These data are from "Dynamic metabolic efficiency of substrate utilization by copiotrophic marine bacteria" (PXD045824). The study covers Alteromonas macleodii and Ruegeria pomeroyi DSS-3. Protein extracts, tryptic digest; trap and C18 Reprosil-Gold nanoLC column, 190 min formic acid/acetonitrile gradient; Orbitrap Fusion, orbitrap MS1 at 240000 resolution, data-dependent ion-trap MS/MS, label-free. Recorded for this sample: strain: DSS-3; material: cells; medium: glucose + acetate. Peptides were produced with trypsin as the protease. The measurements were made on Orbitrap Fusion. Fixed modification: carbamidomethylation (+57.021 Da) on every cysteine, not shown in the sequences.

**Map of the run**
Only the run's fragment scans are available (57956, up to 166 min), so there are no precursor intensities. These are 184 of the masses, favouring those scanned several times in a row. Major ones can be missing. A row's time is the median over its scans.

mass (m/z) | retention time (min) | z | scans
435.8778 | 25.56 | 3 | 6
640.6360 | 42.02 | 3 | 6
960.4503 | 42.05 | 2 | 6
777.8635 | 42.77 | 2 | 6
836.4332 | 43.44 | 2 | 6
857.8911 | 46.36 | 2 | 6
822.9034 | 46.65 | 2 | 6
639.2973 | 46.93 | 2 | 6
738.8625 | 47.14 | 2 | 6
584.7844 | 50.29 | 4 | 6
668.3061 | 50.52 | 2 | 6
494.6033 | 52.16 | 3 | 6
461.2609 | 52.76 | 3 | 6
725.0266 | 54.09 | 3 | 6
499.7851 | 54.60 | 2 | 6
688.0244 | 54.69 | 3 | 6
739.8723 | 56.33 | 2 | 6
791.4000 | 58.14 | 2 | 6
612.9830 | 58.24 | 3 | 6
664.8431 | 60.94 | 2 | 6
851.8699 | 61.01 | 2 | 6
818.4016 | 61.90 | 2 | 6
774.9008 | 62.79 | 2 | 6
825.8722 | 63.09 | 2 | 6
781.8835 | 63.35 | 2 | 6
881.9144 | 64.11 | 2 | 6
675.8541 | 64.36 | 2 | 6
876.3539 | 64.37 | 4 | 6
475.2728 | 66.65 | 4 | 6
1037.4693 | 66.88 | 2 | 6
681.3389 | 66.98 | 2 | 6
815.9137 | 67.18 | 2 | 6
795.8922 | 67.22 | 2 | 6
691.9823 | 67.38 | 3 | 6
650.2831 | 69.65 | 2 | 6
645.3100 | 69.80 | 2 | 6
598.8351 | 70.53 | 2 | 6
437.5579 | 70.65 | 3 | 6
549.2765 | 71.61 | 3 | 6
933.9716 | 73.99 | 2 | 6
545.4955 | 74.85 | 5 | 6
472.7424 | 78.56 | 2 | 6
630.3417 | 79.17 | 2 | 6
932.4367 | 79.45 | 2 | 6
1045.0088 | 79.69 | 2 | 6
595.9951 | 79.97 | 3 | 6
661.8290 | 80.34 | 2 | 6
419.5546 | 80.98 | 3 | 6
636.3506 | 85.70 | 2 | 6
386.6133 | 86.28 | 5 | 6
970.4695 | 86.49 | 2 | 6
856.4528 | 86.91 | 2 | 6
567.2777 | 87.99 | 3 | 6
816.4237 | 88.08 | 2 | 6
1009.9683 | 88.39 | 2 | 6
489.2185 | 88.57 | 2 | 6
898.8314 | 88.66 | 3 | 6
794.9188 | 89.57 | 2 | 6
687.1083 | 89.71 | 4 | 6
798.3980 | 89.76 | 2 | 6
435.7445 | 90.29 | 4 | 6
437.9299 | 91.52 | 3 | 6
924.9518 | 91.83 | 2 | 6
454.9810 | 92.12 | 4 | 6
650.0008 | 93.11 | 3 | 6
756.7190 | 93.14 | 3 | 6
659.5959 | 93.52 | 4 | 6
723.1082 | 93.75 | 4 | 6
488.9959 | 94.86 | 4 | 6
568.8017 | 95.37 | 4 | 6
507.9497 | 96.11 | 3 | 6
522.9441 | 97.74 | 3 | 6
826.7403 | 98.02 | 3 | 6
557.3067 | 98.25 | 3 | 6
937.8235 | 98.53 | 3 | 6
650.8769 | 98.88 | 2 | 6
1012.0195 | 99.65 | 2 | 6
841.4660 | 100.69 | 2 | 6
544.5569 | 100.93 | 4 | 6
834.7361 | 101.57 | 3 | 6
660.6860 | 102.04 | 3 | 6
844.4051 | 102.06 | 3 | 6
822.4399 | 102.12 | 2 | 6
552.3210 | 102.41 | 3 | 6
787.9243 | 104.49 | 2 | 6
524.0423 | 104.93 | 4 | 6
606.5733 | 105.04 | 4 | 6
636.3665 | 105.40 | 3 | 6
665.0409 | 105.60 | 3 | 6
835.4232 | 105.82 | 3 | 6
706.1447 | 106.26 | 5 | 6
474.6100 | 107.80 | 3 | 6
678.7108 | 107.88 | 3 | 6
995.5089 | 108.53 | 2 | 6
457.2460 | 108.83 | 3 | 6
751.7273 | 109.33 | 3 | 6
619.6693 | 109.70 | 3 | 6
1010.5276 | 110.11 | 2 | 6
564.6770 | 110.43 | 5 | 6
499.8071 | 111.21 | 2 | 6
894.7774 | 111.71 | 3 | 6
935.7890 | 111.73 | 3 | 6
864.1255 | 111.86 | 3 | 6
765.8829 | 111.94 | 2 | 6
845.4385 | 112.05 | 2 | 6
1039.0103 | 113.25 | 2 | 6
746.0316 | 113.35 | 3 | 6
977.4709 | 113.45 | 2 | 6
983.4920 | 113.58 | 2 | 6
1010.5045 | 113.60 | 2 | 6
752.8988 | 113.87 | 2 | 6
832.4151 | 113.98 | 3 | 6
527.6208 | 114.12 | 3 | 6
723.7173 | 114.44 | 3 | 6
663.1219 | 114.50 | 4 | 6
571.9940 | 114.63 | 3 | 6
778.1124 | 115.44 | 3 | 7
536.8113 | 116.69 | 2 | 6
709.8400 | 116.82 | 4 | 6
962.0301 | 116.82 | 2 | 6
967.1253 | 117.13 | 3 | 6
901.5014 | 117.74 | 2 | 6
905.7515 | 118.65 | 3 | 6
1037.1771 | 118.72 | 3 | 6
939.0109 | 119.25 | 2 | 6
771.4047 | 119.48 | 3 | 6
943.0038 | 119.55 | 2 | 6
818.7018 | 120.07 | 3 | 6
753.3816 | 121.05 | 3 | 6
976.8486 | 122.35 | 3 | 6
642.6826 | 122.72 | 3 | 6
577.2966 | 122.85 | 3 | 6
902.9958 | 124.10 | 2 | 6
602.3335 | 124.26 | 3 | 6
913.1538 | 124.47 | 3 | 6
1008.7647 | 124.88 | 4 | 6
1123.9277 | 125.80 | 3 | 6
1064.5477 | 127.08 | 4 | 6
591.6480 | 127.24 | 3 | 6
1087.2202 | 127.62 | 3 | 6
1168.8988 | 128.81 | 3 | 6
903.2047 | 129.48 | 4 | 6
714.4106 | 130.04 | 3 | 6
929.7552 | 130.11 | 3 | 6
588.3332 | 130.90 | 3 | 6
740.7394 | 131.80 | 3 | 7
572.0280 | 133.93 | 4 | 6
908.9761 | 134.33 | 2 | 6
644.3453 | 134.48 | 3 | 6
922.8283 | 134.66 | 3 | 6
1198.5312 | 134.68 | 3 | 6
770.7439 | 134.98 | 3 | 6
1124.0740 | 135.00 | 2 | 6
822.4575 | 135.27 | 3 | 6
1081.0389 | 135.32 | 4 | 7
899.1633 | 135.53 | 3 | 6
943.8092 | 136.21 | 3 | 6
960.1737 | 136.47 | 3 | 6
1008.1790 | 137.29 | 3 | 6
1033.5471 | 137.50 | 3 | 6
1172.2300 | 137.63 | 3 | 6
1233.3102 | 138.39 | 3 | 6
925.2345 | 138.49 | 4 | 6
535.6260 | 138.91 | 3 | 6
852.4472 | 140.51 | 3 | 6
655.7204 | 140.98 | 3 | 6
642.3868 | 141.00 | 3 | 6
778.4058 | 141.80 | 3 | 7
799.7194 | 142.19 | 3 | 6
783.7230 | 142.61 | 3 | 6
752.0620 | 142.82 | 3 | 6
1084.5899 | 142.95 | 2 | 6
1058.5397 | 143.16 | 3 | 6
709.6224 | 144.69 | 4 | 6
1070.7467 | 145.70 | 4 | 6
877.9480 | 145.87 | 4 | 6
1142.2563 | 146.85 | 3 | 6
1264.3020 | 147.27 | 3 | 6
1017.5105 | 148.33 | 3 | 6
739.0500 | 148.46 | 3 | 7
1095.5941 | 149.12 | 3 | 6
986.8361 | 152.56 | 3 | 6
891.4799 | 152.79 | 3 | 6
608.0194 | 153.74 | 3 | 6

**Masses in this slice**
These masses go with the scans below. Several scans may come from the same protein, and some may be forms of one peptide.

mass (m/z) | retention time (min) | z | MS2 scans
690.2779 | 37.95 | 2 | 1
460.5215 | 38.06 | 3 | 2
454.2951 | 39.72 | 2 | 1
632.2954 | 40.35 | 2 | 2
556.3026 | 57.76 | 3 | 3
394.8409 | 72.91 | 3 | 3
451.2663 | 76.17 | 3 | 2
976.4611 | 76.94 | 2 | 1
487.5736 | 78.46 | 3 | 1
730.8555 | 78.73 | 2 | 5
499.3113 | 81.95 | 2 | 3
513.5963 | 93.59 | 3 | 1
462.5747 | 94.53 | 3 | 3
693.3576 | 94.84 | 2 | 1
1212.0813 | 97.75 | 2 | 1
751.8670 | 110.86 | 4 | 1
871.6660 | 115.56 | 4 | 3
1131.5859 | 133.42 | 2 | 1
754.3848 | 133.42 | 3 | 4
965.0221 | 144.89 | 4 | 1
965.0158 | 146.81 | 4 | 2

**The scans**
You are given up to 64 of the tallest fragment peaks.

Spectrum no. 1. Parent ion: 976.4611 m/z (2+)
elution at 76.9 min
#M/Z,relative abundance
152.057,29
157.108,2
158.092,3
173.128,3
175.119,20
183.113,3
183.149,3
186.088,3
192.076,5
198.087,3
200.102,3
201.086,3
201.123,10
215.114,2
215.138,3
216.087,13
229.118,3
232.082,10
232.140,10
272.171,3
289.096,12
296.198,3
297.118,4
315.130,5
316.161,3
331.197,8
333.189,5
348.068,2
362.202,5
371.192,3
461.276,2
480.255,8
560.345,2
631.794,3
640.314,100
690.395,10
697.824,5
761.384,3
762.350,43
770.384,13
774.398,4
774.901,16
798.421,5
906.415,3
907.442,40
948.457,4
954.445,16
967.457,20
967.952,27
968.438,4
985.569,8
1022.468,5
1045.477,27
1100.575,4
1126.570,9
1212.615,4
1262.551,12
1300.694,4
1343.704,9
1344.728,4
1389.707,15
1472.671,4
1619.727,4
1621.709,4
Fragment ions: {"175.119": "y1 +R", "232.140": "y2 +G", "333.189": "y3 +T", "480.255": "y4 +F", "690.395": "y6 +PL", "907.442": "y8 +GC", "1022.468": "y9 +D", "640.314": "y11(2+) +TR", "697.824": "y12(2+) +D", "762.350": "y13(2+) +E", "201.123": "b2 +VT", "1045.477": "b9", "1472.671": "b13", "1619.727": "b14 +F", "157.108": "y1-H2O", "158.092": "y1-NH3", "215.114": "y2-NH3", "316.161": "y3-NH3", "631.794": "y11-NH3(2+)", "1621.709": "y14-NH3", "183.113": "b2-H2O", "296.198": "b3-H2O", "173.128": "a2", "967.457": "parent-H2O(2+)", "967.952": "parent-NH3(2+)", "215.138": "internal TI", "229.118": "internal ID"}
Call: VTIDEDTRDGCPLFTGR 99%

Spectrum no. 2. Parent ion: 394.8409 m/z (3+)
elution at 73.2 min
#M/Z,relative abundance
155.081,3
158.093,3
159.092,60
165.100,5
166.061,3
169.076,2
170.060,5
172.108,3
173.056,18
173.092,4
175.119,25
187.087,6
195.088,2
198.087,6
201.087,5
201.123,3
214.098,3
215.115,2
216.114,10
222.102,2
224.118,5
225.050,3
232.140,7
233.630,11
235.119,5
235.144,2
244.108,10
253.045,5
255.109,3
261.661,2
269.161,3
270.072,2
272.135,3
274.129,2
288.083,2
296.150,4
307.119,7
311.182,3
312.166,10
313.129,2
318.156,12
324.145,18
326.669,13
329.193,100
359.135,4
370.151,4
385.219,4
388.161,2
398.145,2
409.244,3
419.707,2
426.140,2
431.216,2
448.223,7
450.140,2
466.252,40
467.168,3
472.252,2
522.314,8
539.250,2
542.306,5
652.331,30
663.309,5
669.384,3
Fragment ions: {"175.119": "y1 +R", "232.140": "y2 +G", "329.193": "y3 +P", "165.100": "y3(2+)", "466.252": "y4 +H", "233.630": "y4(2+)", "652.331": "y5 +W", "326.669": "y5(2+)", "419.707": "y6(2+) +W", "448.223": "y7(2+) +G", "173.056": "b2 +DG", "288.083": "b3 +D", "158.093": "y1-NH3", "215.115": "y2-NH3", "311.182": "y3-H2O", "312.166": "y3-NH3", "318.156": "y5-NH3(2+)", "270.072": "b3-H2O", "155.081": "internal PG", "216.114": "internal GW-CO", "235.119": "internal HP", "244.108": "internal GW", "296.150": "internal WH-CO", "324.145": "internal WH", "359.135": "internal DGW", "159.092": "imm W"}
Call: DGDGWWHPGR 99%

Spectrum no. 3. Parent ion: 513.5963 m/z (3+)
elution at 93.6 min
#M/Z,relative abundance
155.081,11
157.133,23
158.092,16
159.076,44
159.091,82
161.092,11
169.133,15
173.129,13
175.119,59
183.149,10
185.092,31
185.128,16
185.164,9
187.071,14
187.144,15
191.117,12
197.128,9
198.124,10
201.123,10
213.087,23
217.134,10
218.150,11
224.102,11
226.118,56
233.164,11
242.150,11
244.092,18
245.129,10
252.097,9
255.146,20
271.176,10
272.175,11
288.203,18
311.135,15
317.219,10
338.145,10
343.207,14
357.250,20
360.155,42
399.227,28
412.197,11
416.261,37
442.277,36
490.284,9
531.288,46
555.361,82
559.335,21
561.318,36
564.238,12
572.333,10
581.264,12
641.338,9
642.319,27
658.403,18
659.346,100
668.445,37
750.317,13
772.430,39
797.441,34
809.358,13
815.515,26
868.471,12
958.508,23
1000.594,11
Fragment ions: {"175.119": "y1 +R", "288.203": "y2 +L", "416.261": "y3 +Q", "531.288": "y4 +D", "659.346": "y5 +Q", "772.430": "y6 +L", "958.508": "y7 +W", "581.264": "b6", "158.092": "y1-NH3", "271.176": "y2-NH3", "641.338": "y5-H2O", "642.319": "y5-NH3", "252.097": "b3-NH3", "338.145": "b4-H2O", "564.238": "b6-NH3", "750.317": "b7-NH3", "412.197": "internal PQW", "159.091": "imm W"}
Call: NGPSPQWLQDQLR 99%

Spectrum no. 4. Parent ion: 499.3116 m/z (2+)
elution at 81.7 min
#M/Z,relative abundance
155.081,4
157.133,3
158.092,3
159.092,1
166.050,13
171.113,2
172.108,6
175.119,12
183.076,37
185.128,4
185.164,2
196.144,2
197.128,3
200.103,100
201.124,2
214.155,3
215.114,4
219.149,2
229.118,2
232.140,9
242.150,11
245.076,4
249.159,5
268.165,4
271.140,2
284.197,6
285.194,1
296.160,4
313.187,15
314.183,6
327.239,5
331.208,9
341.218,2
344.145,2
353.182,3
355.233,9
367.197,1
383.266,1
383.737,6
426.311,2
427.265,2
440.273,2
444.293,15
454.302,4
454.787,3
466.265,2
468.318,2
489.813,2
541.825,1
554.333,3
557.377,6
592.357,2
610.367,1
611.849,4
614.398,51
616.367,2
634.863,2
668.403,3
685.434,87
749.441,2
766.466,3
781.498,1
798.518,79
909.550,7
Fragment ions: {"175.119": "y1 +R", "232.140": "y2 +G", "331.208": "y3 +V", "444.293": "y4 +L", "557.377": "y5 +L", "614.398": "y6 +G", "685.434": "y7 +A", "798.518": "y8 +I", "200.103": "b2 +AQ", "313.187": "b3 +I", "554.333": "b6 +AGL", "158.092": "y1-NH3", "215.114": "y2-NH3", "314.183": "y3-NH3", "427.265": "y4-NH3", "668.403": "y7-NH3", "781.498": "y8-NH3", "909.550": "y9-NH3", "183.076": "b2-NH3", "296.160": "b3-NH3", "367.197": "b4-NH3", "172.108": "a2", "285.194": "a3", "157.133": "internal IA-CO", "171.113": "internal GL", "185.128": "internal IA", "214.155": "internal QI-CO", "242.150": "internal QI", "284.197": "internal GLL", "355.233": "internal IAGL", "383.266": "internal GLLV"}
Call: AQIAGLLVGR 99%

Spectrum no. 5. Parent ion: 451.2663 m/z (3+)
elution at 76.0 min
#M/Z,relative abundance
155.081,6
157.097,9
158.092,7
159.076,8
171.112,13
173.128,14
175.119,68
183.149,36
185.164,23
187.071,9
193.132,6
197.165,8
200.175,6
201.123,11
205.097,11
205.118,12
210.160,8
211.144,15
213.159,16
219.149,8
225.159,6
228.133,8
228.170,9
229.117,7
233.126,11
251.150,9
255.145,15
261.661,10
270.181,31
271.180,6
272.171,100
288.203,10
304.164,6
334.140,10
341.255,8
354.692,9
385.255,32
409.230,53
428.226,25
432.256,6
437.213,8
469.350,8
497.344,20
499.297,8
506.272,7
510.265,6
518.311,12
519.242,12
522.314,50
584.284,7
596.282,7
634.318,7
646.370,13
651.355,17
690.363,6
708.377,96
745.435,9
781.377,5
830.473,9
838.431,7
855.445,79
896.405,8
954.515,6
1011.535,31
Fragment ions: {"175.119": "y1 +R", "272.171": "y2 +P", "409.230": "y3 +H", "205.118": "y3(2+)", "522.314": "y4 +L", "261.661": "y4(2+)", "651.355": "y5 +E", "708.377": "y6 +G", "354.692": "y6(2+)", "855.445": "y7 +F", "428.226": "y7(2+)", "954.515": "y8 +V", "1011.535": "y9 +G", "506.272": "y9(2+)", "228.170": "b2 +KV", "341.255": "b3 +L", "497.344": "b5 +GV", "830.473": "b8 +FGE", "158.092": "y1-NH3", "255.145": "y2-NH3", "690.363": "y6-H2O", "210.160": "b2-H2O", "211.144": "b2-NH3", "200.175": "a2", "469.350": "a5", "157.097": "internal GV", "159.076": "internal GE-CO", "171.112": "internal LG", "185.164": "internal VL-CO", "187.071": "internal GE", "205.097": "internal FG", "213.159": "internal VL", "251.150": "internal LH", "270.181": "internal VLG", "304.164": "internal GVF", "334.140": "internal FGE", "437.213": "internal GELH"}
Call: KVLGVFGELHPR 99%

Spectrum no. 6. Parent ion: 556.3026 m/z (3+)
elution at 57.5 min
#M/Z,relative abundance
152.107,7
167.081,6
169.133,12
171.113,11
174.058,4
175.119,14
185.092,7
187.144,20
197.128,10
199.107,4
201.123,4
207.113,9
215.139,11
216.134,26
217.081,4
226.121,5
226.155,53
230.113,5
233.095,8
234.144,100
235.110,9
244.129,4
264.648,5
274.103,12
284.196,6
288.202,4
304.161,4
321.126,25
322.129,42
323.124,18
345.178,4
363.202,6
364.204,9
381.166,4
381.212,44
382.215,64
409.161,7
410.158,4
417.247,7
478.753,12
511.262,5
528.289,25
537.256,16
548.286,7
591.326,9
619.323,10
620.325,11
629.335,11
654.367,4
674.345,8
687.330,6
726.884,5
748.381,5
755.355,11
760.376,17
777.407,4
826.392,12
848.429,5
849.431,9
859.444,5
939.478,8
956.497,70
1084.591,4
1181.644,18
Fragment ions: {"175.119": "y1 +R", "528.289": "y4 +PQQ", "264.648": "y4(2+)", "629.335": "y5 +T", "760.376": "y6 +M", "859.444": "y7 +V", "956.497": "y8 +P", "478.753": "y8(2+)", "1084.591": "y9 +K", "1181.644": "y10 +P", "591.326": "y10(2+)", "726.884": "y13(2+) +DGV", "777.407": "y14(2+) +T", "215.139": "b2 +LT", "511.262": "y4-NH3", "939.478": "y8-NH3", "197.128": "b2-H2O", "674.345": "b13-NH3(2+)", "187.144": "a2", "274.103": "internal TDG", "654.367": "internal PKPVMT"}
Call: LTDGVPKPVMTPQQR 99%

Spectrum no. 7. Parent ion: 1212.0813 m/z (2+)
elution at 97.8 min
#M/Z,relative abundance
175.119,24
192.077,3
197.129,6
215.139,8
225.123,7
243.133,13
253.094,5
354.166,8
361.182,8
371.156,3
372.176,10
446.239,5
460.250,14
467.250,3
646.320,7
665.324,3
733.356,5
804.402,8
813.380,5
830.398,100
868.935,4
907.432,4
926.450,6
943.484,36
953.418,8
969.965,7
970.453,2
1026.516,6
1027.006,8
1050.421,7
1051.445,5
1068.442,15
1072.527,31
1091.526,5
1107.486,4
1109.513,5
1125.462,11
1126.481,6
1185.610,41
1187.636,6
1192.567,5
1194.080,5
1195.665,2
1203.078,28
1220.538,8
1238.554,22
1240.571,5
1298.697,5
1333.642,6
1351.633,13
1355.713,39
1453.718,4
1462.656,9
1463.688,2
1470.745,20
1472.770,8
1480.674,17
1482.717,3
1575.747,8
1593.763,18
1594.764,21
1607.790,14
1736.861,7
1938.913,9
Fragment ions: {"175.119": "y1 +R", "361.182": "y3 +GE", "460.250": "y4 +V", "646.320": "y6 +GE", "733.356": "y7 +S", "830.398": "y8 +P", "943.484": "y9 +L", "1072.527": "y10 +E", "1185.610": "y11 +I", "1298.697": "y12 +I", "1355.713": "y13 +G", "1470.745": "y14 +D", "1607.790": "y15 +H", "804.402": "y15(2+)", "1736.861": "y16 +E", "868.935": "y16(2+)", "926.450": "y17(2+) +D", "1938.913": "y18 +S", "969.965": "y18(2+)", "243.133": "b2 +EL", "372.176": "b3 +E", "953.418": "b8", "1068.442": "b9 +D", "1125.462": "b10 +G", "1238.554": "b11 +I", "1351.633": "b12 +I", "1480.674": "b13 +E", "1593.763": "b14 +L", "813.380": "y8-NH3", "1453.718": "y14-NH3", "225.123": "b2-H2O", "354.166": "b3-H2O", "467.250": "b4-H2O", "1050.421": "b9-H2O", "1220.538": "b11-H2O", "1333.642": "b12-H2O", "1462.656": "b13-H2O", "1575.747": "b14-H2O", "215.139": "a2", "1203.078": "parent-H2O(2+)", "253.094": "internal HD", "371.156": "internal PSGE", "1594.764": "b14 M+1"}
Call: ELELSDEHDGIIELPSGEVGER 99%

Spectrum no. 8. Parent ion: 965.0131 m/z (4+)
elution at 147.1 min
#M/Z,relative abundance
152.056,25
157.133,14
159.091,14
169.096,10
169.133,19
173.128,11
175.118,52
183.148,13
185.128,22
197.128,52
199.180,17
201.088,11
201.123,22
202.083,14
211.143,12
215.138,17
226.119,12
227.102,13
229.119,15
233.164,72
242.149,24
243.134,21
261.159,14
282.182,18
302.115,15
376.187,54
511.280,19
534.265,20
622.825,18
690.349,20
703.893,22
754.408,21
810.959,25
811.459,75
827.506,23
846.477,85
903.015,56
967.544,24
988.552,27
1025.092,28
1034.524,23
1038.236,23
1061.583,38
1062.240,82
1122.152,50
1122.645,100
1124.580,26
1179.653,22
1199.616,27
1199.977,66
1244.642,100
Fragment ions: {"175.118": "y1 +R", "827.506": "y9", "703.893": "y14(2+)", "754.408": "y15(2+) +T", "810.959": "y16(2+) +I", "846.477": "y17(2+) +A", "903.015": "y18(2+) +I", "967.544": "y19(2+) +E", "1122.152": "y22(2+) +PVI", "1179.653": "y23(2+) +D", "1061.583": "y31(3+)", "261.159": "b2 +FI", "376.187": "b3 +D", "1034.524": "b28(3+)", "233.164": "a2", "242.149": "internal ALG", "159.091": "imm W", "1122.645": "y22(2+) M+1"}
Call: FIDWLAENDPAKVDPVIEIAITPNRPDALGVAGIAR 90%

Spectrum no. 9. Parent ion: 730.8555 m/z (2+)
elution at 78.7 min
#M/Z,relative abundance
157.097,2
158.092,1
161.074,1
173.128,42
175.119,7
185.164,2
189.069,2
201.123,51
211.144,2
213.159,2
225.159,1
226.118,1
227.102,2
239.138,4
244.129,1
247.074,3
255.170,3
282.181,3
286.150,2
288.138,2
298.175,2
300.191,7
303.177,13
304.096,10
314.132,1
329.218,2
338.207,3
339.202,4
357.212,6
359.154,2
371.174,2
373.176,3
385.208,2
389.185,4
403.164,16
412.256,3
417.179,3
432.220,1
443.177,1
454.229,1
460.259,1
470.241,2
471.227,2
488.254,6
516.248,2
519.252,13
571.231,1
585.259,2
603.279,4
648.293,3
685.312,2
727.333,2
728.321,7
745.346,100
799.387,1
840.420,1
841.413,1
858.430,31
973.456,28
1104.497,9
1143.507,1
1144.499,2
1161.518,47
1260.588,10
Fragment ions: {"175.119": "y1 +R", "303.177": "y2 +Q", "432.220": "y3 +E", "519.252": "y4 +S", "648.293": "y5 +E", "745.346": "y6 +P", "373.176": "y6(2+)", "858.430": "y7 +I", "973.456": "y8 +D", "1104.497": "y9 +M", "1161.518": "y10 +G", "1260.588": "y11 +V", "201.123": "b2 +SL", "300.191": "b3 +V", "357.212": "b4 +G", "488.254": "b5 +M", "603.279": "b6 +D", "158.092": "y1-NH3", "286.150": "y2-NH3", "727.333": "y6-H2O", "728.321": "y6-NH3", "840.420": "y7-H2O", "1143.507": "y10-H2O", "1144.499": "y10-NH3", "282.181": "b3-H2O", "339.202": "b4-H2O", "470.241": "b5-H2O", "173.128": "a2", "329.218": "a4", "460.259": "a5", "157.097": "internal VG", "161.074": "internal GM-CO", "185.164": "internal LV-CO", "189.069": "internal GM", "211.144": "internal IP", "213.159": "internal LV", "227.102": "internal PE", "247.074": "internal MD", "288.138": "internal VGM", "304.096": "internal GMD", "314.132": "internal PES", "403.164": "internal VGMD", "417.179": "internal GMDI", "443.177": "internal PESE", "571.231": "internal PESEQ"}
Call: SLVGMDIPESEQR 99%

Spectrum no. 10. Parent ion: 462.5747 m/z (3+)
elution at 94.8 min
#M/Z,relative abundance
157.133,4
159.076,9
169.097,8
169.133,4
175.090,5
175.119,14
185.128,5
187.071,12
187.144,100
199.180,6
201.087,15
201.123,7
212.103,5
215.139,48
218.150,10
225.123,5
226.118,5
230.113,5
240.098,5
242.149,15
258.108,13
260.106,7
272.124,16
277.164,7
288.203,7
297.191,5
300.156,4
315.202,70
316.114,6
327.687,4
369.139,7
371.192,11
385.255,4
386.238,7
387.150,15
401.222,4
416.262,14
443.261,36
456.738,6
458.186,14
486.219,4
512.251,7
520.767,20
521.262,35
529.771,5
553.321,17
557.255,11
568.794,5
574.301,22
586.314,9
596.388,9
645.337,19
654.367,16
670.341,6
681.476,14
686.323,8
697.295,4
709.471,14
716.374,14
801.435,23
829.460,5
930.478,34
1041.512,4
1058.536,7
Fragment ions: {"218.150": "y2 +AK", "315.202": "y3 +P", "386.238": "y4 +A", "443.261": "y5 +G", "574.301": "y6 +M", "645.337": "y7 +A", "716.374": "y8 +A", "829.460": "y9 +L", "187.071": "b2 +AD", "258.108": "b3 +A", "387.150": "b4 +E", "458.186": "b5 +A", "557.255": "b6 +V", "670.341": "b7 +L", "201.123": "y2-NH3", "297.191": "y3-H2O", "240.098": "b3-H2O", "369.139": "b4-H2O", "159.076": "a2", "230.113": "a3", "226.118": "internal GAP", "260.106": "internal AMG", "272.124": "internal AEA", "300.156": "internal EAV", "316.114": "internal DAE", "371.192": "internal AEAV"}
Call: ADAEAVLAAMGAPAK 99%
Likely also present: TLIQEFTHQIR (3+), giving y1 175.119, b2 215.139, y2 288.203, y3 416.262, y4 553.321, y5 654.367, y6 801.435, y7 930.478, y8 1058.536

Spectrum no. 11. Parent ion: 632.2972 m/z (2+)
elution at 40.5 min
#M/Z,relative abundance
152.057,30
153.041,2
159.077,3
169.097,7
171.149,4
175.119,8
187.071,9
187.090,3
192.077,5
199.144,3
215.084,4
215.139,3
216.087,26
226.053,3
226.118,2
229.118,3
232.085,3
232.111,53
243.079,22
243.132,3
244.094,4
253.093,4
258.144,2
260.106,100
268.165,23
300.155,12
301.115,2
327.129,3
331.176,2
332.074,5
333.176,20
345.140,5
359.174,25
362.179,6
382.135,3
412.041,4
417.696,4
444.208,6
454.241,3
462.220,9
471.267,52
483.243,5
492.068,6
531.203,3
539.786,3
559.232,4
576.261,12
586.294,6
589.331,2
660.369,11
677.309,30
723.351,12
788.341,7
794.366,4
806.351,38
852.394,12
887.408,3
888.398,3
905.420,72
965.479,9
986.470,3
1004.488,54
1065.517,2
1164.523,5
Fragment ions: {"333.176": "y3 +GEK", "462.220": "y4 +E", "576.261": "y5 +N", "677.309": "y6 +T", "806.351": "y7 +E", "905.420": "y8 +V", "1004.488": "y9 +V", "1164.523": "y10 +C", "260.106": "b2 +VC", "359.174": "b3 +V", "258.144": "y2-H2O", "444.208": "y4-H2O", "559.232": "y5-NH3", "788.341": "y7-H2O", "887.408": "y8-H2O", "888.398": "y8-NH3", "986.470": "y9-H2O", "232.111": "a2", "331.176": "a3", "159.077": "internal EG-CO", "171.149": "internal VV-CO", "187.071": "internal EG", "199.144": "internal VV", "229.118": "internal VE", "244.094": "internal NE", "301.115": "internal NEG", "327.129": "internal ETN-H2O", "345.140": "internal ETN"}
Call: VCVVETNEGEK 99%

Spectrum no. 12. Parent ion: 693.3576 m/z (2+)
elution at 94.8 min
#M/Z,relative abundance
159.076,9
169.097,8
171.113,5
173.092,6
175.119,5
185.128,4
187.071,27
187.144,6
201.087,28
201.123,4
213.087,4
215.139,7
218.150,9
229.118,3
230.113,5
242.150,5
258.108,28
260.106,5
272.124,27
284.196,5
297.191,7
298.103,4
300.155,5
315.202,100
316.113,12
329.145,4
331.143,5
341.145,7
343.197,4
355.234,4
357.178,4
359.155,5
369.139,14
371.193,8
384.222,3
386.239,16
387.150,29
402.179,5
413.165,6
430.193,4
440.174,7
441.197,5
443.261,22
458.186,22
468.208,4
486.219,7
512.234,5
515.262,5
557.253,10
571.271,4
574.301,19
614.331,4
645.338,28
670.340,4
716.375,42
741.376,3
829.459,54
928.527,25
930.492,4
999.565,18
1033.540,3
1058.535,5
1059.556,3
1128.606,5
Same neutral mass as scan 10, in a different charge state and at about the same time. Recurring here: scan 10's y2, y3, y4, y5, y6, y7, y8 and y9.
Fragment ions: {"218.150": "y2 +AK", "315.202": "y3 +P", "386.239": "y4 +A", "443.261": "y5 +G", "574.301": "y6 +M", "645.338": "y7 +A", "716.375": "y8 +A", "829.459": "y9 +L", "928.527": "y10 +V", "999.565": "y11 +A", "1128.606": "y12 +E", "187.071": "b2 +AD", "258.108": "b3 +A", "387.150": "b4 +E", "458.186": "b5 +A", "557.253": "b6 +V", "670.340": "b7 +L", "741.376": "b8 +A", "201.123": "y2-NH3", "297.191": "y3-H2O", "369.139": "b4-H2O", "440.174": "b5-H2O", "159.076": "a2", "230.113": "a3", "359.155": "a4", "430.193": "a5", "169.097": "internal AP", "171.113": "internal AV", "173.092": "internal AE-CO", "185.128": "internal LA", "201.087": "internal AE", "260.106": "internal AMG", "272.124": "internal AEA", "284.196": "internal AVL", "298.103": "internal DAE-H2O", "300.155": "internal EAV", "316.113": "internal DAE", "331.143": "internal AAMG", "355.234": "internal AVLA", "371.193": "internal AEAV"}
Call: ADAEAVLAAMGAPAK 99%

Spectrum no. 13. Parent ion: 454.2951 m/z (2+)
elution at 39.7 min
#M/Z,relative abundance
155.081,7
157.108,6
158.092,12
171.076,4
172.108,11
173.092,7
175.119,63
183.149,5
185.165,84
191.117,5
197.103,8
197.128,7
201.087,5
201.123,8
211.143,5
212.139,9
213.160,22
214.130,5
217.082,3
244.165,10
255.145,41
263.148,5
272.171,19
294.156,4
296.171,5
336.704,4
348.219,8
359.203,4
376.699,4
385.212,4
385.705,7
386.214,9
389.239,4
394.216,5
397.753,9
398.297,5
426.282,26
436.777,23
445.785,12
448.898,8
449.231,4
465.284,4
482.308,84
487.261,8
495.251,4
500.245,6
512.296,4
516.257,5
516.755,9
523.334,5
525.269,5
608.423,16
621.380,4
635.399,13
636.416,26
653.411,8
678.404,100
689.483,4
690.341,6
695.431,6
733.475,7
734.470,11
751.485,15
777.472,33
Fragment ions: {"175.119": "y1 +R", "272.171": "y2 +P", "482.308": "y4 +PL", "695.431": "y6 +GR", "348.219": "y6(2+)", "397.753": "y7(2+) +V", "213.160": "b2 +LV", "426.282": "b4 +GR", "523.334": "b5 +P", "636.416": "b6 +L", "733.475": "b7 +P", "157.108": "y1-H2O", "158.092": "y1-NH3", "255.145": "y2-NH3", "465.284": "y4-NH3", "621.380": "y5-NH3", "678.404": "y6-NH3", "777.472": "y7-NH3", "389.239": "y7-NH3(2+)", "185.165": "a2", "608.423": "a6", "445.785": "parent-NH3(2+)", "183.149": "internal PL-CO", "211.143": "internal PL", "214.130": "internal GR"}
Call: LVGRPLPR 99%

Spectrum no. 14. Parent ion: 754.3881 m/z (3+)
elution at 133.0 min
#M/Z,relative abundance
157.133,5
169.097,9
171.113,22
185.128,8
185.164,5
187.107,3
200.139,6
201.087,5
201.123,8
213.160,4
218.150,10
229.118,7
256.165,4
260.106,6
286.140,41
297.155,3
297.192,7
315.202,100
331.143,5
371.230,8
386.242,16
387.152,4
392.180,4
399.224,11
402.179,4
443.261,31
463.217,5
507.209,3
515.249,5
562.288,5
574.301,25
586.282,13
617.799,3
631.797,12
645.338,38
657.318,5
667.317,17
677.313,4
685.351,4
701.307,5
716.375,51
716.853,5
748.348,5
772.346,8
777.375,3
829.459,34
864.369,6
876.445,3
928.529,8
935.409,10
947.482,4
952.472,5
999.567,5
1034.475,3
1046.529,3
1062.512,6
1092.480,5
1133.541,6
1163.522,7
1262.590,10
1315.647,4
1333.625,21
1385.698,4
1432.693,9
Against scan 10, the neutral mass is about 875.44 Da heavier. Shared peaks include that scan's y2, y3, y4, y5, y6, y7, y8 and y9. Shifted by that mass: scan 10's b2 to 1062.512 (b10 here), b3 to 1133.541 (b11 here), b4 to 1262.590 (b12 here), b5 to 1333.625 (b13 here), b6 to 1432.693 (b14 here).
Fragment ions: {"218.150": "y2 +AK", "315.202": "y3 +P", "386.242": "y4 +A", "443.261": "y5 +G", "574.301": "y6 +M", "645.338": "y7 +A", "716.375": "y8 +A", "829.459": "y9 +L", "928.529": "y10 +V", "999.567": "y11 +A", "1385.698": "y15", "171.113": "b2 +AV", "286.140": "b3 +D", "399.224": "b4 +L", "562.288": "b5 +Y", "677.313": "b6 +D", "748.348": "b7 +A", "876.445": "b8 +K", "947.482": "b9 +A", "1062.512": "b10 +D", "1133.541": "b11 +A", "1262.590": "b12 +E", "631.797": "b12(2+)", "1333.625": "b13 +A", "667.317": "b13(2+)", "1432.693": "b14 +V", "716.853": "b14(2+)", "200.139": "y2-H2O", "201.123": "y2-NH3", "297.192": "y3-H2O", "371.230": "a4", "157.133": "internal LA-CO", "169.097": "internal AP", "185.128": "internal LA", "185.164": "internal VL-CO", "201.087": "internal AE", "213.160": "internal VL", "229.118": "internal DL", "256.165": "internal LAA", "260.106": "internal AMG", "297.155": "internal GAPA", "331.143": "internal AAMG", "387.152": "internal ADAE", "392.180": "internal DLY", "463.217": "internal LYDA", "507.209": "internal DLYD"}
Call: AVDLYDAKADAEAVLAAMGAPAK 99%

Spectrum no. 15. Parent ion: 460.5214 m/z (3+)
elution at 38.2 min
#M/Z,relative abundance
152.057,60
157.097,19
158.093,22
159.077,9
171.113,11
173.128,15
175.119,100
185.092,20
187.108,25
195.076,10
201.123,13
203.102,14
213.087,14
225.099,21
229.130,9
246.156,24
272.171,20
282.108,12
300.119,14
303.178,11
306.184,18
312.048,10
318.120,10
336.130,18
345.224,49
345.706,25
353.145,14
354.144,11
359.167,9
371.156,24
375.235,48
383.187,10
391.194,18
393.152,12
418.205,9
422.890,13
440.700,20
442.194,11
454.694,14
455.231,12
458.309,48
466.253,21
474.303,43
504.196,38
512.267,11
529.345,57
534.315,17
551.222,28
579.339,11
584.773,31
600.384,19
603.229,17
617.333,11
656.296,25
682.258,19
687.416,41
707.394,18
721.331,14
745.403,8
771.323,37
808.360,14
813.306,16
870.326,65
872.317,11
Fragment ions: {"175.119": "y1 +R", "391.194": "y3 +SE", "551.222": "y4 +C", "682.258": "y5 +M", "813.306": "y6 +M", "870.326": "y7 +G", "504.196": "y8(2+) +H", "157.097": "b2 +GV", "158.093": "y1-NH3"}
Call: GVESHGMMCSER 99%

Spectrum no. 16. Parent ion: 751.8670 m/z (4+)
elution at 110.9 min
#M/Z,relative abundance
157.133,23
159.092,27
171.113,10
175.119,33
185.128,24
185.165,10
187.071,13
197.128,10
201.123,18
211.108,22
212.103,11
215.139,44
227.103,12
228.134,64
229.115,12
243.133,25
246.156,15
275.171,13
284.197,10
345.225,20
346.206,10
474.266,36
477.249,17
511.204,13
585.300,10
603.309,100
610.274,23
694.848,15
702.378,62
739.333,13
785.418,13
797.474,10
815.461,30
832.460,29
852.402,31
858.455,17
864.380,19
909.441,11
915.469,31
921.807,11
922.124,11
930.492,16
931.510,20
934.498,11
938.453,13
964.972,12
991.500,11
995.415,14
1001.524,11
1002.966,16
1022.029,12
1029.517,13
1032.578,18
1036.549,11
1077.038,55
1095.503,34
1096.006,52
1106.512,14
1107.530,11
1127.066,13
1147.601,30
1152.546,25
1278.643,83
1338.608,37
Fragment ions: {"175.119": "y1 +R", "246.156": "y2 +A", "345.225": "y3 +V", "474.266": "y4 +E", "603.309": "y5 +E", "702.378": "y6 +V", "815.461": "y7 +L", "930.492": "y8 +D", "1001.524": "y9 +A", "1077.038": "y19(2+)", "243.133": "b2 +LE", "852.402": "b8", "909.441": "b16(2+)", "1095.503": "b20(2+)", "585.300": "y5-H2O", "215.139": "a2", "159.092": "imm W", "1096.006": "b20(2+) M+1"}
Call: LEGNMAHVPSWRPDVQGEADLVEEVAR 90%

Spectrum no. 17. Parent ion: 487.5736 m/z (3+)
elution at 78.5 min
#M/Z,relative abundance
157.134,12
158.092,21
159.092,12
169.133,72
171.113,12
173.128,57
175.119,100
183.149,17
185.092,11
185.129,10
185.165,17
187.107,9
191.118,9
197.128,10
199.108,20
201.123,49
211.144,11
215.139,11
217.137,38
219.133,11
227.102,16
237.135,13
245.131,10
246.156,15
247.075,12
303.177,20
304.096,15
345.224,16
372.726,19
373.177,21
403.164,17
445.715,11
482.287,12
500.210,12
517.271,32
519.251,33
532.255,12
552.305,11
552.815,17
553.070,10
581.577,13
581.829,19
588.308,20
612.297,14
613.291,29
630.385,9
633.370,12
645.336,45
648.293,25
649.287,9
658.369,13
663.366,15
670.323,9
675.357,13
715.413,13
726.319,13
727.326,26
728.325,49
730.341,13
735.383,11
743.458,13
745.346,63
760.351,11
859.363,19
The same neutral mass as scan 9, at another charge and at about the same time. Recurring here: that scan's b2, y1, y2, y4, y5, y6 and y6(2+).
Fragment ions: {"175.119": "y1 +R", "303.177": "y2 +Q", "519.251": "y4 +SE", "648.293": "y5 +E", "745.346": "y6 +P", "373.177": "y6(2+)", "201.123": "b2 +SL", "158.092": "y1-NH3", "728.325": "y6-NH3", "173.128": "a2", "304.096": "internal GMD", "403.164": "internal VGMD"}
Call: SLVGMDIPESEQR 99%

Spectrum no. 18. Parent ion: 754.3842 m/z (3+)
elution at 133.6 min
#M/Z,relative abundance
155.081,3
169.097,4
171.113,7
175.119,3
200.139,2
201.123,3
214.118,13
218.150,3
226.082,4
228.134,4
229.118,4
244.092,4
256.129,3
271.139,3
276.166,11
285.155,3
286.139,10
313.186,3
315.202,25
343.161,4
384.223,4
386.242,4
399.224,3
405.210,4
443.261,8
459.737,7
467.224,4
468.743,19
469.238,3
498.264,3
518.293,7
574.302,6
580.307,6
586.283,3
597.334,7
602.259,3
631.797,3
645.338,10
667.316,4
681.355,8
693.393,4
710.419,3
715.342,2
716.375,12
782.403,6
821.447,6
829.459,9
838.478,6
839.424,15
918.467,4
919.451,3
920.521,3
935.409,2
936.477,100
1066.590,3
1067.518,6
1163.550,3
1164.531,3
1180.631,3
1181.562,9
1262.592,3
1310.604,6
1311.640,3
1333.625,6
The same precursor as scan 14. The peaks in common include that scan's y2, y3, y4, y5, y6, y7, y8 and y9.
Fragment ions: {"218.150": "y2 +AK", "315.202": "y3 +P", "386.242": "y4 +A", "443.261": "y5 +G", "574.302": "y6 +M", "645.338": "y7 +A", "716.375": "y8 +A", "829.459": "y9 +L", "171.113": "b2 +AV", "286.139": "b3 +D", "399.224": "b4 +L", "1262.592": "b12", "631.797": "b12(2+)", "1333.625": "b13 +A", "667.316": "b13(2+)", "200.139": "y2-H2O", "201.123": "y2-NH3"}
Call: AVDLYDAKADAEAVLAAMGAPAK 99%
Likely also present: VNVGNIIGAIENMPGTYLETR (3+), giving y1 175.119, b2 214.118, y2 276.166, b3 313.186, y3 405.210, y4 518.293, b6 597.334, y5 681.355, b7 710.419, y6 782.403, b9 838.478, y7 839.424, y8 936.477, y9 1067.518, y10 1181.562, y11 1310.604

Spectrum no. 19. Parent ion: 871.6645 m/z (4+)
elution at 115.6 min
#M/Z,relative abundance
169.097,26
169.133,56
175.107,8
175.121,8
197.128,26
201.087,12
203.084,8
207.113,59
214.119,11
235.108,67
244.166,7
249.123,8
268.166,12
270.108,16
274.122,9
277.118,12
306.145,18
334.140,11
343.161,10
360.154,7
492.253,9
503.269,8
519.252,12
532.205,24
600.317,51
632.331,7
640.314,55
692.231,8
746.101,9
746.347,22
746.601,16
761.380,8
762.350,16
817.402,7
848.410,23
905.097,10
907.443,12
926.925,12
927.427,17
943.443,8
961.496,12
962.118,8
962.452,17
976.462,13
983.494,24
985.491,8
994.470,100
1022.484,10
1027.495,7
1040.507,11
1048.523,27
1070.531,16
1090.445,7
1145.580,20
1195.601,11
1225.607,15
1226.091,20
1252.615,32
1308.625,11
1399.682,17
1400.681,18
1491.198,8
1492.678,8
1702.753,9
Fragment ions: {"175.121": "y1 +R", "907.443": "y8", "1022.484": "y9 +D", "640.314": "y11(2+) +TR", "762.350": "y13(2+) +ED", "926.925": "y16(2+) +TID", "976.462": "y17(2+) +V", "1040.507": "y18(2+) +K", "1145.580": "y20(2+) +PI", "1225.607": "y21(2+) +C", "817.402": "y21(3+)", "962.118": "y25(3+)", "1491.198": "y26(2+) +P", "994.470": "y26(3+)", "1027.495": "y27(3+) +V", "235.108": "b2 +AY", "306.145": "b3 +A", "1308.625": "b24-NH3(2+)", "207.113": "a2", "268.166": "internal APV", "270.108": "internal PGD", "532.205": "internal PGDFD", "692.231": "internal PGDFDC", "927.427": "y16(2+) M+1", "962.452": "y25(3+) M+1"}
Call: AYAPVPGDFDCPIKVTIDEDTRDGCPLFTGR with an M+1 precursor 99%

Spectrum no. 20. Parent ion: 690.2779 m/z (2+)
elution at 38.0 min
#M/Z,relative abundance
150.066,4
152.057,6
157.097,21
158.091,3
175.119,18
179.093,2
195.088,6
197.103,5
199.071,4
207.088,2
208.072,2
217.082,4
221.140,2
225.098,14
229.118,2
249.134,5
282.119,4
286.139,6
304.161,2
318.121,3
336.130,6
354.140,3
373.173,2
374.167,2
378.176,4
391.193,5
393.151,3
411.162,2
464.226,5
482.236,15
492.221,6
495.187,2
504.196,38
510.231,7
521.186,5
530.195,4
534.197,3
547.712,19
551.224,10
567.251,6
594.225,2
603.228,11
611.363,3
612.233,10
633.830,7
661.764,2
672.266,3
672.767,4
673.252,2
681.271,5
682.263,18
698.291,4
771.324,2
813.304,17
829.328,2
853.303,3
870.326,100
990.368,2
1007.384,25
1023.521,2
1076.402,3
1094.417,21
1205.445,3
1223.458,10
The same neutral mass as scan 15, at another charge and at about the same time. Recurring here: scan 15's b2, y1, y3, y4, y5, y6, y7 and y8(2+).
Fragment ions: {"175.119": "y1 +R", "304.161": "y2 +E", "391.193": "y3 +S", "551.224": "y4 +C", "682.263": "y5 +M", "813.304": "y6 +M", "870.326": "y7 +G", "1007.384": "y8 +H", "504.196": "y8(2+)", "1094.417": "y9 +S", "547.712": "y9(2+)", "1223.458": "y10 +E", "612.233": "y10(2+)", "661.764": "y11(2+) +V", "157.097": "b2 +GV", "286.139": "b3 +E", "373.173": "b4 +S", "510.231": "b5 +H", "567.251": "b6 +G", "698.291": "b7 +M", "829.328": "b8 +M", "495.187": "b9(2+) +C", "1076.402": "b10 +S", "1205.445": "b11 +E", "603.228": "b11(2+)", "158.091": "y1-NH3", "374.167": "y3-NH3", "534.197": "y4-NH3", "853.303": "y7-NH3", "492.221": "b5-H2O", "482.236": "a5", "681.271": "parent-H2O(2+)", "195.088": "internal HG", "197.103": "internal SH-CO", "199.071": "internal ES-H2O", "207.088": "internal SH-H2O", "217.082": "internal ES", "225.098": "internal SH", "229.118": "internal VE", "282.119": "internal SHG", "336.130": "internal ESH-H2O", "354.140": "internal ESH", "411.162": "internal ESHG"}
Call: GVESHGMMCSER 99%

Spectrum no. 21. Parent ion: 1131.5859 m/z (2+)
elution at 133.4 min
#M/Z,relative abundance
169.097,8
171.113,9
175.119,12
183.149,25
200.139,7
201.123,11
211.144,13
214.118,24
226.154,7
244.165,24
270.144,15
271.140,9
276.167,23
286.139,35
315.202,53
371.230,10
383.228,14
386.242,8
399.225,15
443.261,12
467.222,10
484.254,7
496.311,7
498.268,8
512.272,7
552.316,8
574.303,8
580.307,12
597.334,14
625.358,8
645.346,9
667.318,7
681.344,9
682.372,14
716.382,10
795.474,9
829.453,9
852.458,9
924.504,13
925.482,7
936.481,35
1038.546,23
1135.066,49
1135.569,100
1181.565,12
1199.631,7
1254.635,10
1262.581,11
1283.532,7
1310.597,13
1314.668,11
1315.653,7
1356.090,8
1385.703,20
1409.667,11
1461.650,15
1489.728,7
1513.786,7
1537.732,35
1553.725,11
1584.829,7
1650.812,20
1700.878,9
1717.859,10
Fragment ions: {"315.202": "y3 +PAK", "386.242": "y4 +A", "443.261": "y5 +G", "574.303": "y6 +M", "645.346": "y7 +A", "716.382": "y8 +A", "829.453": "y9 +L", "1199.631": "y13", "1314.668": "y14 +D", "1385.703": "y15 +A", "1513.786": "y16 +K", "1584.829": "y17 +A", "171.113": "b2 +AV", "286.139": "b3 +D", "399.225": "b4 +L", "1262.581": "b12", "667.318": "b13(2+) +A", "200.139": "y2-H2O", "201.123": "y2-NH3", "371.230": "a4"}
Call: AVDLYDAKADAEAVLAAMGAPAK with an M+1 precursor 90%

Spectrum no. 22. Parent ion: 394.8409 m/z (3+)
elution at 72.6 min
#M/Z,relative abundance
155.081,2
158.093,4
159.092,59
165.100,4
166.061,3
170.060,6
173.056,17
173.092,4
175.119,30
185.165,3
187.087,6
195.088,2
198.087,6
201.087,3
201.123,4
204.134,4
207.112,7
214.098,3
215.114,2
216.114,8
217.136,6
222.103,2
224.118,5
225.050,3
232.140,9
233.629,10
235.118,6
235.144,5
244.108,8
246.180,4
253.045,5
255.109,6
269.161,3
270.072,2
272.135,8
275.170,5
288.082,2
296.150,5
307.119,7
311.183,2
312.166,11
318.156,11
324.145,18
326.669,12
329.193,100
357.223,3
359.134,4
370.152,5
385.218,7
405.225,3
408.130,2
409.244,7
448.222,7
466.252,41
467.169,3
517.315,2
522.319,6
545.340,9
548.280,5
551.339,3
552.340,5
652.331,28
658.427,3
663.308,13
Same precursor as scan 2. The peaks in common include scan 2's y2, y3, y3(2+), y4, y4(2+), y5, y5(2+) and y7(2+).
Fragment ions: {"175.119": "y1 +R", "232.140": "y2 +G", "329.193": "y3 +P", "165.100": "y3(2+)", "466.252": "y4 +H", "233.629": "y4(2+)", "652.331": "y5 +W", "326.669": "y5(2+)", "448.222": "y7(2+) +GW", "173.056": "b2 +DG", "288.082": "b3 +D", "158.093": "y1-NH3", "215.114": "y2-NH3", "311.183": "y3-H2O", "312.166": "y3-NH3", "318.156": "y5-NH3(2+)", "270.072": "b3-H2O", "155.081": "internal PG", "216.114": "internal GW-CO", "235.118": "internal HP", "244.108": "internal GW", "296.150": "internal WH-CO", "324.145": "internal WH", "359.134": "internal DGW", "159.092": "imm W"}
Call: DGDGWWHPGR 99%
Likely also present: DRLYDIYVK (3+), giving y2 246.180, b2 272.135, b3 385.218, y3 409.244, b4 548.280, b5 663.308

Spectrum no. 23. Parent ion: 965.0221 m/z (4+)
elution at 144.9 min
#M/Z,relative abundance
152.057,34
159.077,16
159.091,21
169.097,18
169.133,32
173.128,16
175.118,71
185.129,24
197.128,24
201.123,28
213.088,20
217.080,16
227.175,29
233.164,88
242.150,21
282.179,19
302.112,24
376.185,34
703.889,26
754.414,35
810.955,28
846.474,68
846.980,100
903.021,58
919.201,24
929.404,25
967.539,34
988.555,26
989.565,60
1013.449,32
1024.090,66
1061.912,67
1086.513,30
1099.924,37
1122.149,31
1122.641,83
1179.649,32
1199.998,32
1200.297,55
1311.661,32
The same precursor as scan 8, but 2 min earlier. Recurring here: that scan's y14(2+), y15(2+), y16(2+), y17(2+), y18(2+), y19(2+), y22(2+) and y23(2+).
Fragment ions: {"175.118": "y1 +R", "703.889": "y14(2+)", "754.414": "y15(2+) +T", "810.955": "y16(2+) +I", "846.474": "y17(2+) +A", "903.021": "y18(2+) +I", "967.539": "y19(2+) +E", "1024.090": "y20(2+) +I", "1122.149": "y22(2+) +PV", "1179.649": "y23(2+) +D", "376.185": "b3 +FID", "233.164": "a2", "242.150": "internal ALG", "159.091": "imm W", "846.980": "y17(2+) M+1"}
Call: FIDWLAENDPAKVDPVIEIAITPNRPDALGVAGIAR 90%

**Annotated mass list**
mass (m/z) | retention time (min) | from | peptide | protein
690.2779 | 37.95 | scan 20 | GVESHGMMCSER | pheT
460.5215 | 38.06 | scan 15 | GVESHGMMCSER | pheT
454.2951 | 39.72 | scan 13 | LVGRPLPR | pheT
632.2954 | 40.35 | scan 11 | VCVVETNEGEK | pheT
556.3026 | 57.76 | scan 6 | LTDGVPKPVMTPQQR | pheT
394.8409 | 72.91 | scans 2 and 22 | DGDGWWHPGR | pheT
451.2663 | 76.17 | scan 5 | KVLGVFGELHPR | pheT
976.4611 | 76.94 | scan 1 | VTIDEDTRDGCPLFTGR | pheT
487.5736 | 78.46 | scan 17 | SLVGMDIPESEQR | pheT
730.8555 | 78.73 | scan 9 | SLVGMDIPESEQR | pheT
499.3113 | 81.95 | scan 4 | AQIAGLLVGR | pheT
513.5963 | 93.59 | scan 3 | NGPSPQWLQDQLR | pheT
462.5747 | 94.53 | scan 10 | ADAEAVLAAMGAPAK | pheT
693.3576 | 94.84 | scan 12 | ADAEAVLAAMGAPAK | pheT
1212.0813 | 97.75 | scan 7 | ELELSDEHDGIIELPSGEVGER | pheT
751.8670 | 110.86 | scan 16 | LEGNMAHVPSWRPDVQGEADLVEEVAR | pheT
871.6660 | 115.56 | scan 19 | AYAPVPGDFDCPIKVTIDEDTRDGCPLFTGR with an M+1 precursor | pheT
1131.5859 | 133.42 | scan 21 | AVDLYDAKADAEAVLAAMGAPAK with an M+1 precursor | pheT
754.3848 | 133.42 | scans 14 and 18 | AVDLYDAKADAEAVLAAMGAPAK | pheT
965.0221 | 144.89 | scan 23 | FIDWLAENDPAKVDPVIEIAITPNRPDALGVAGIAR | pheT
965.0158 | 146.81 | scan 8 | FIDWLAENDPAKVDPVIEIAITPNRPDALGVAGIAR | pheT

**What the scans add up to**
- Scans 1, 2, 3, 4, 5, 6, 7, 8, 9, 10, 11, 12, 13, 14, 15, 16, 17, 18, 19, 20, 21, 22 and 23: 16 peptides of Phenylalanine--tRNA ligase beta subunit (pheT, Q5LMS3). These scans cover residues 64-74, 112-181, 195-225, 232-244, 418-430, 440-466, 473-495, 588-597, 609-631, 637-646 and 656-667 of its 798 residues.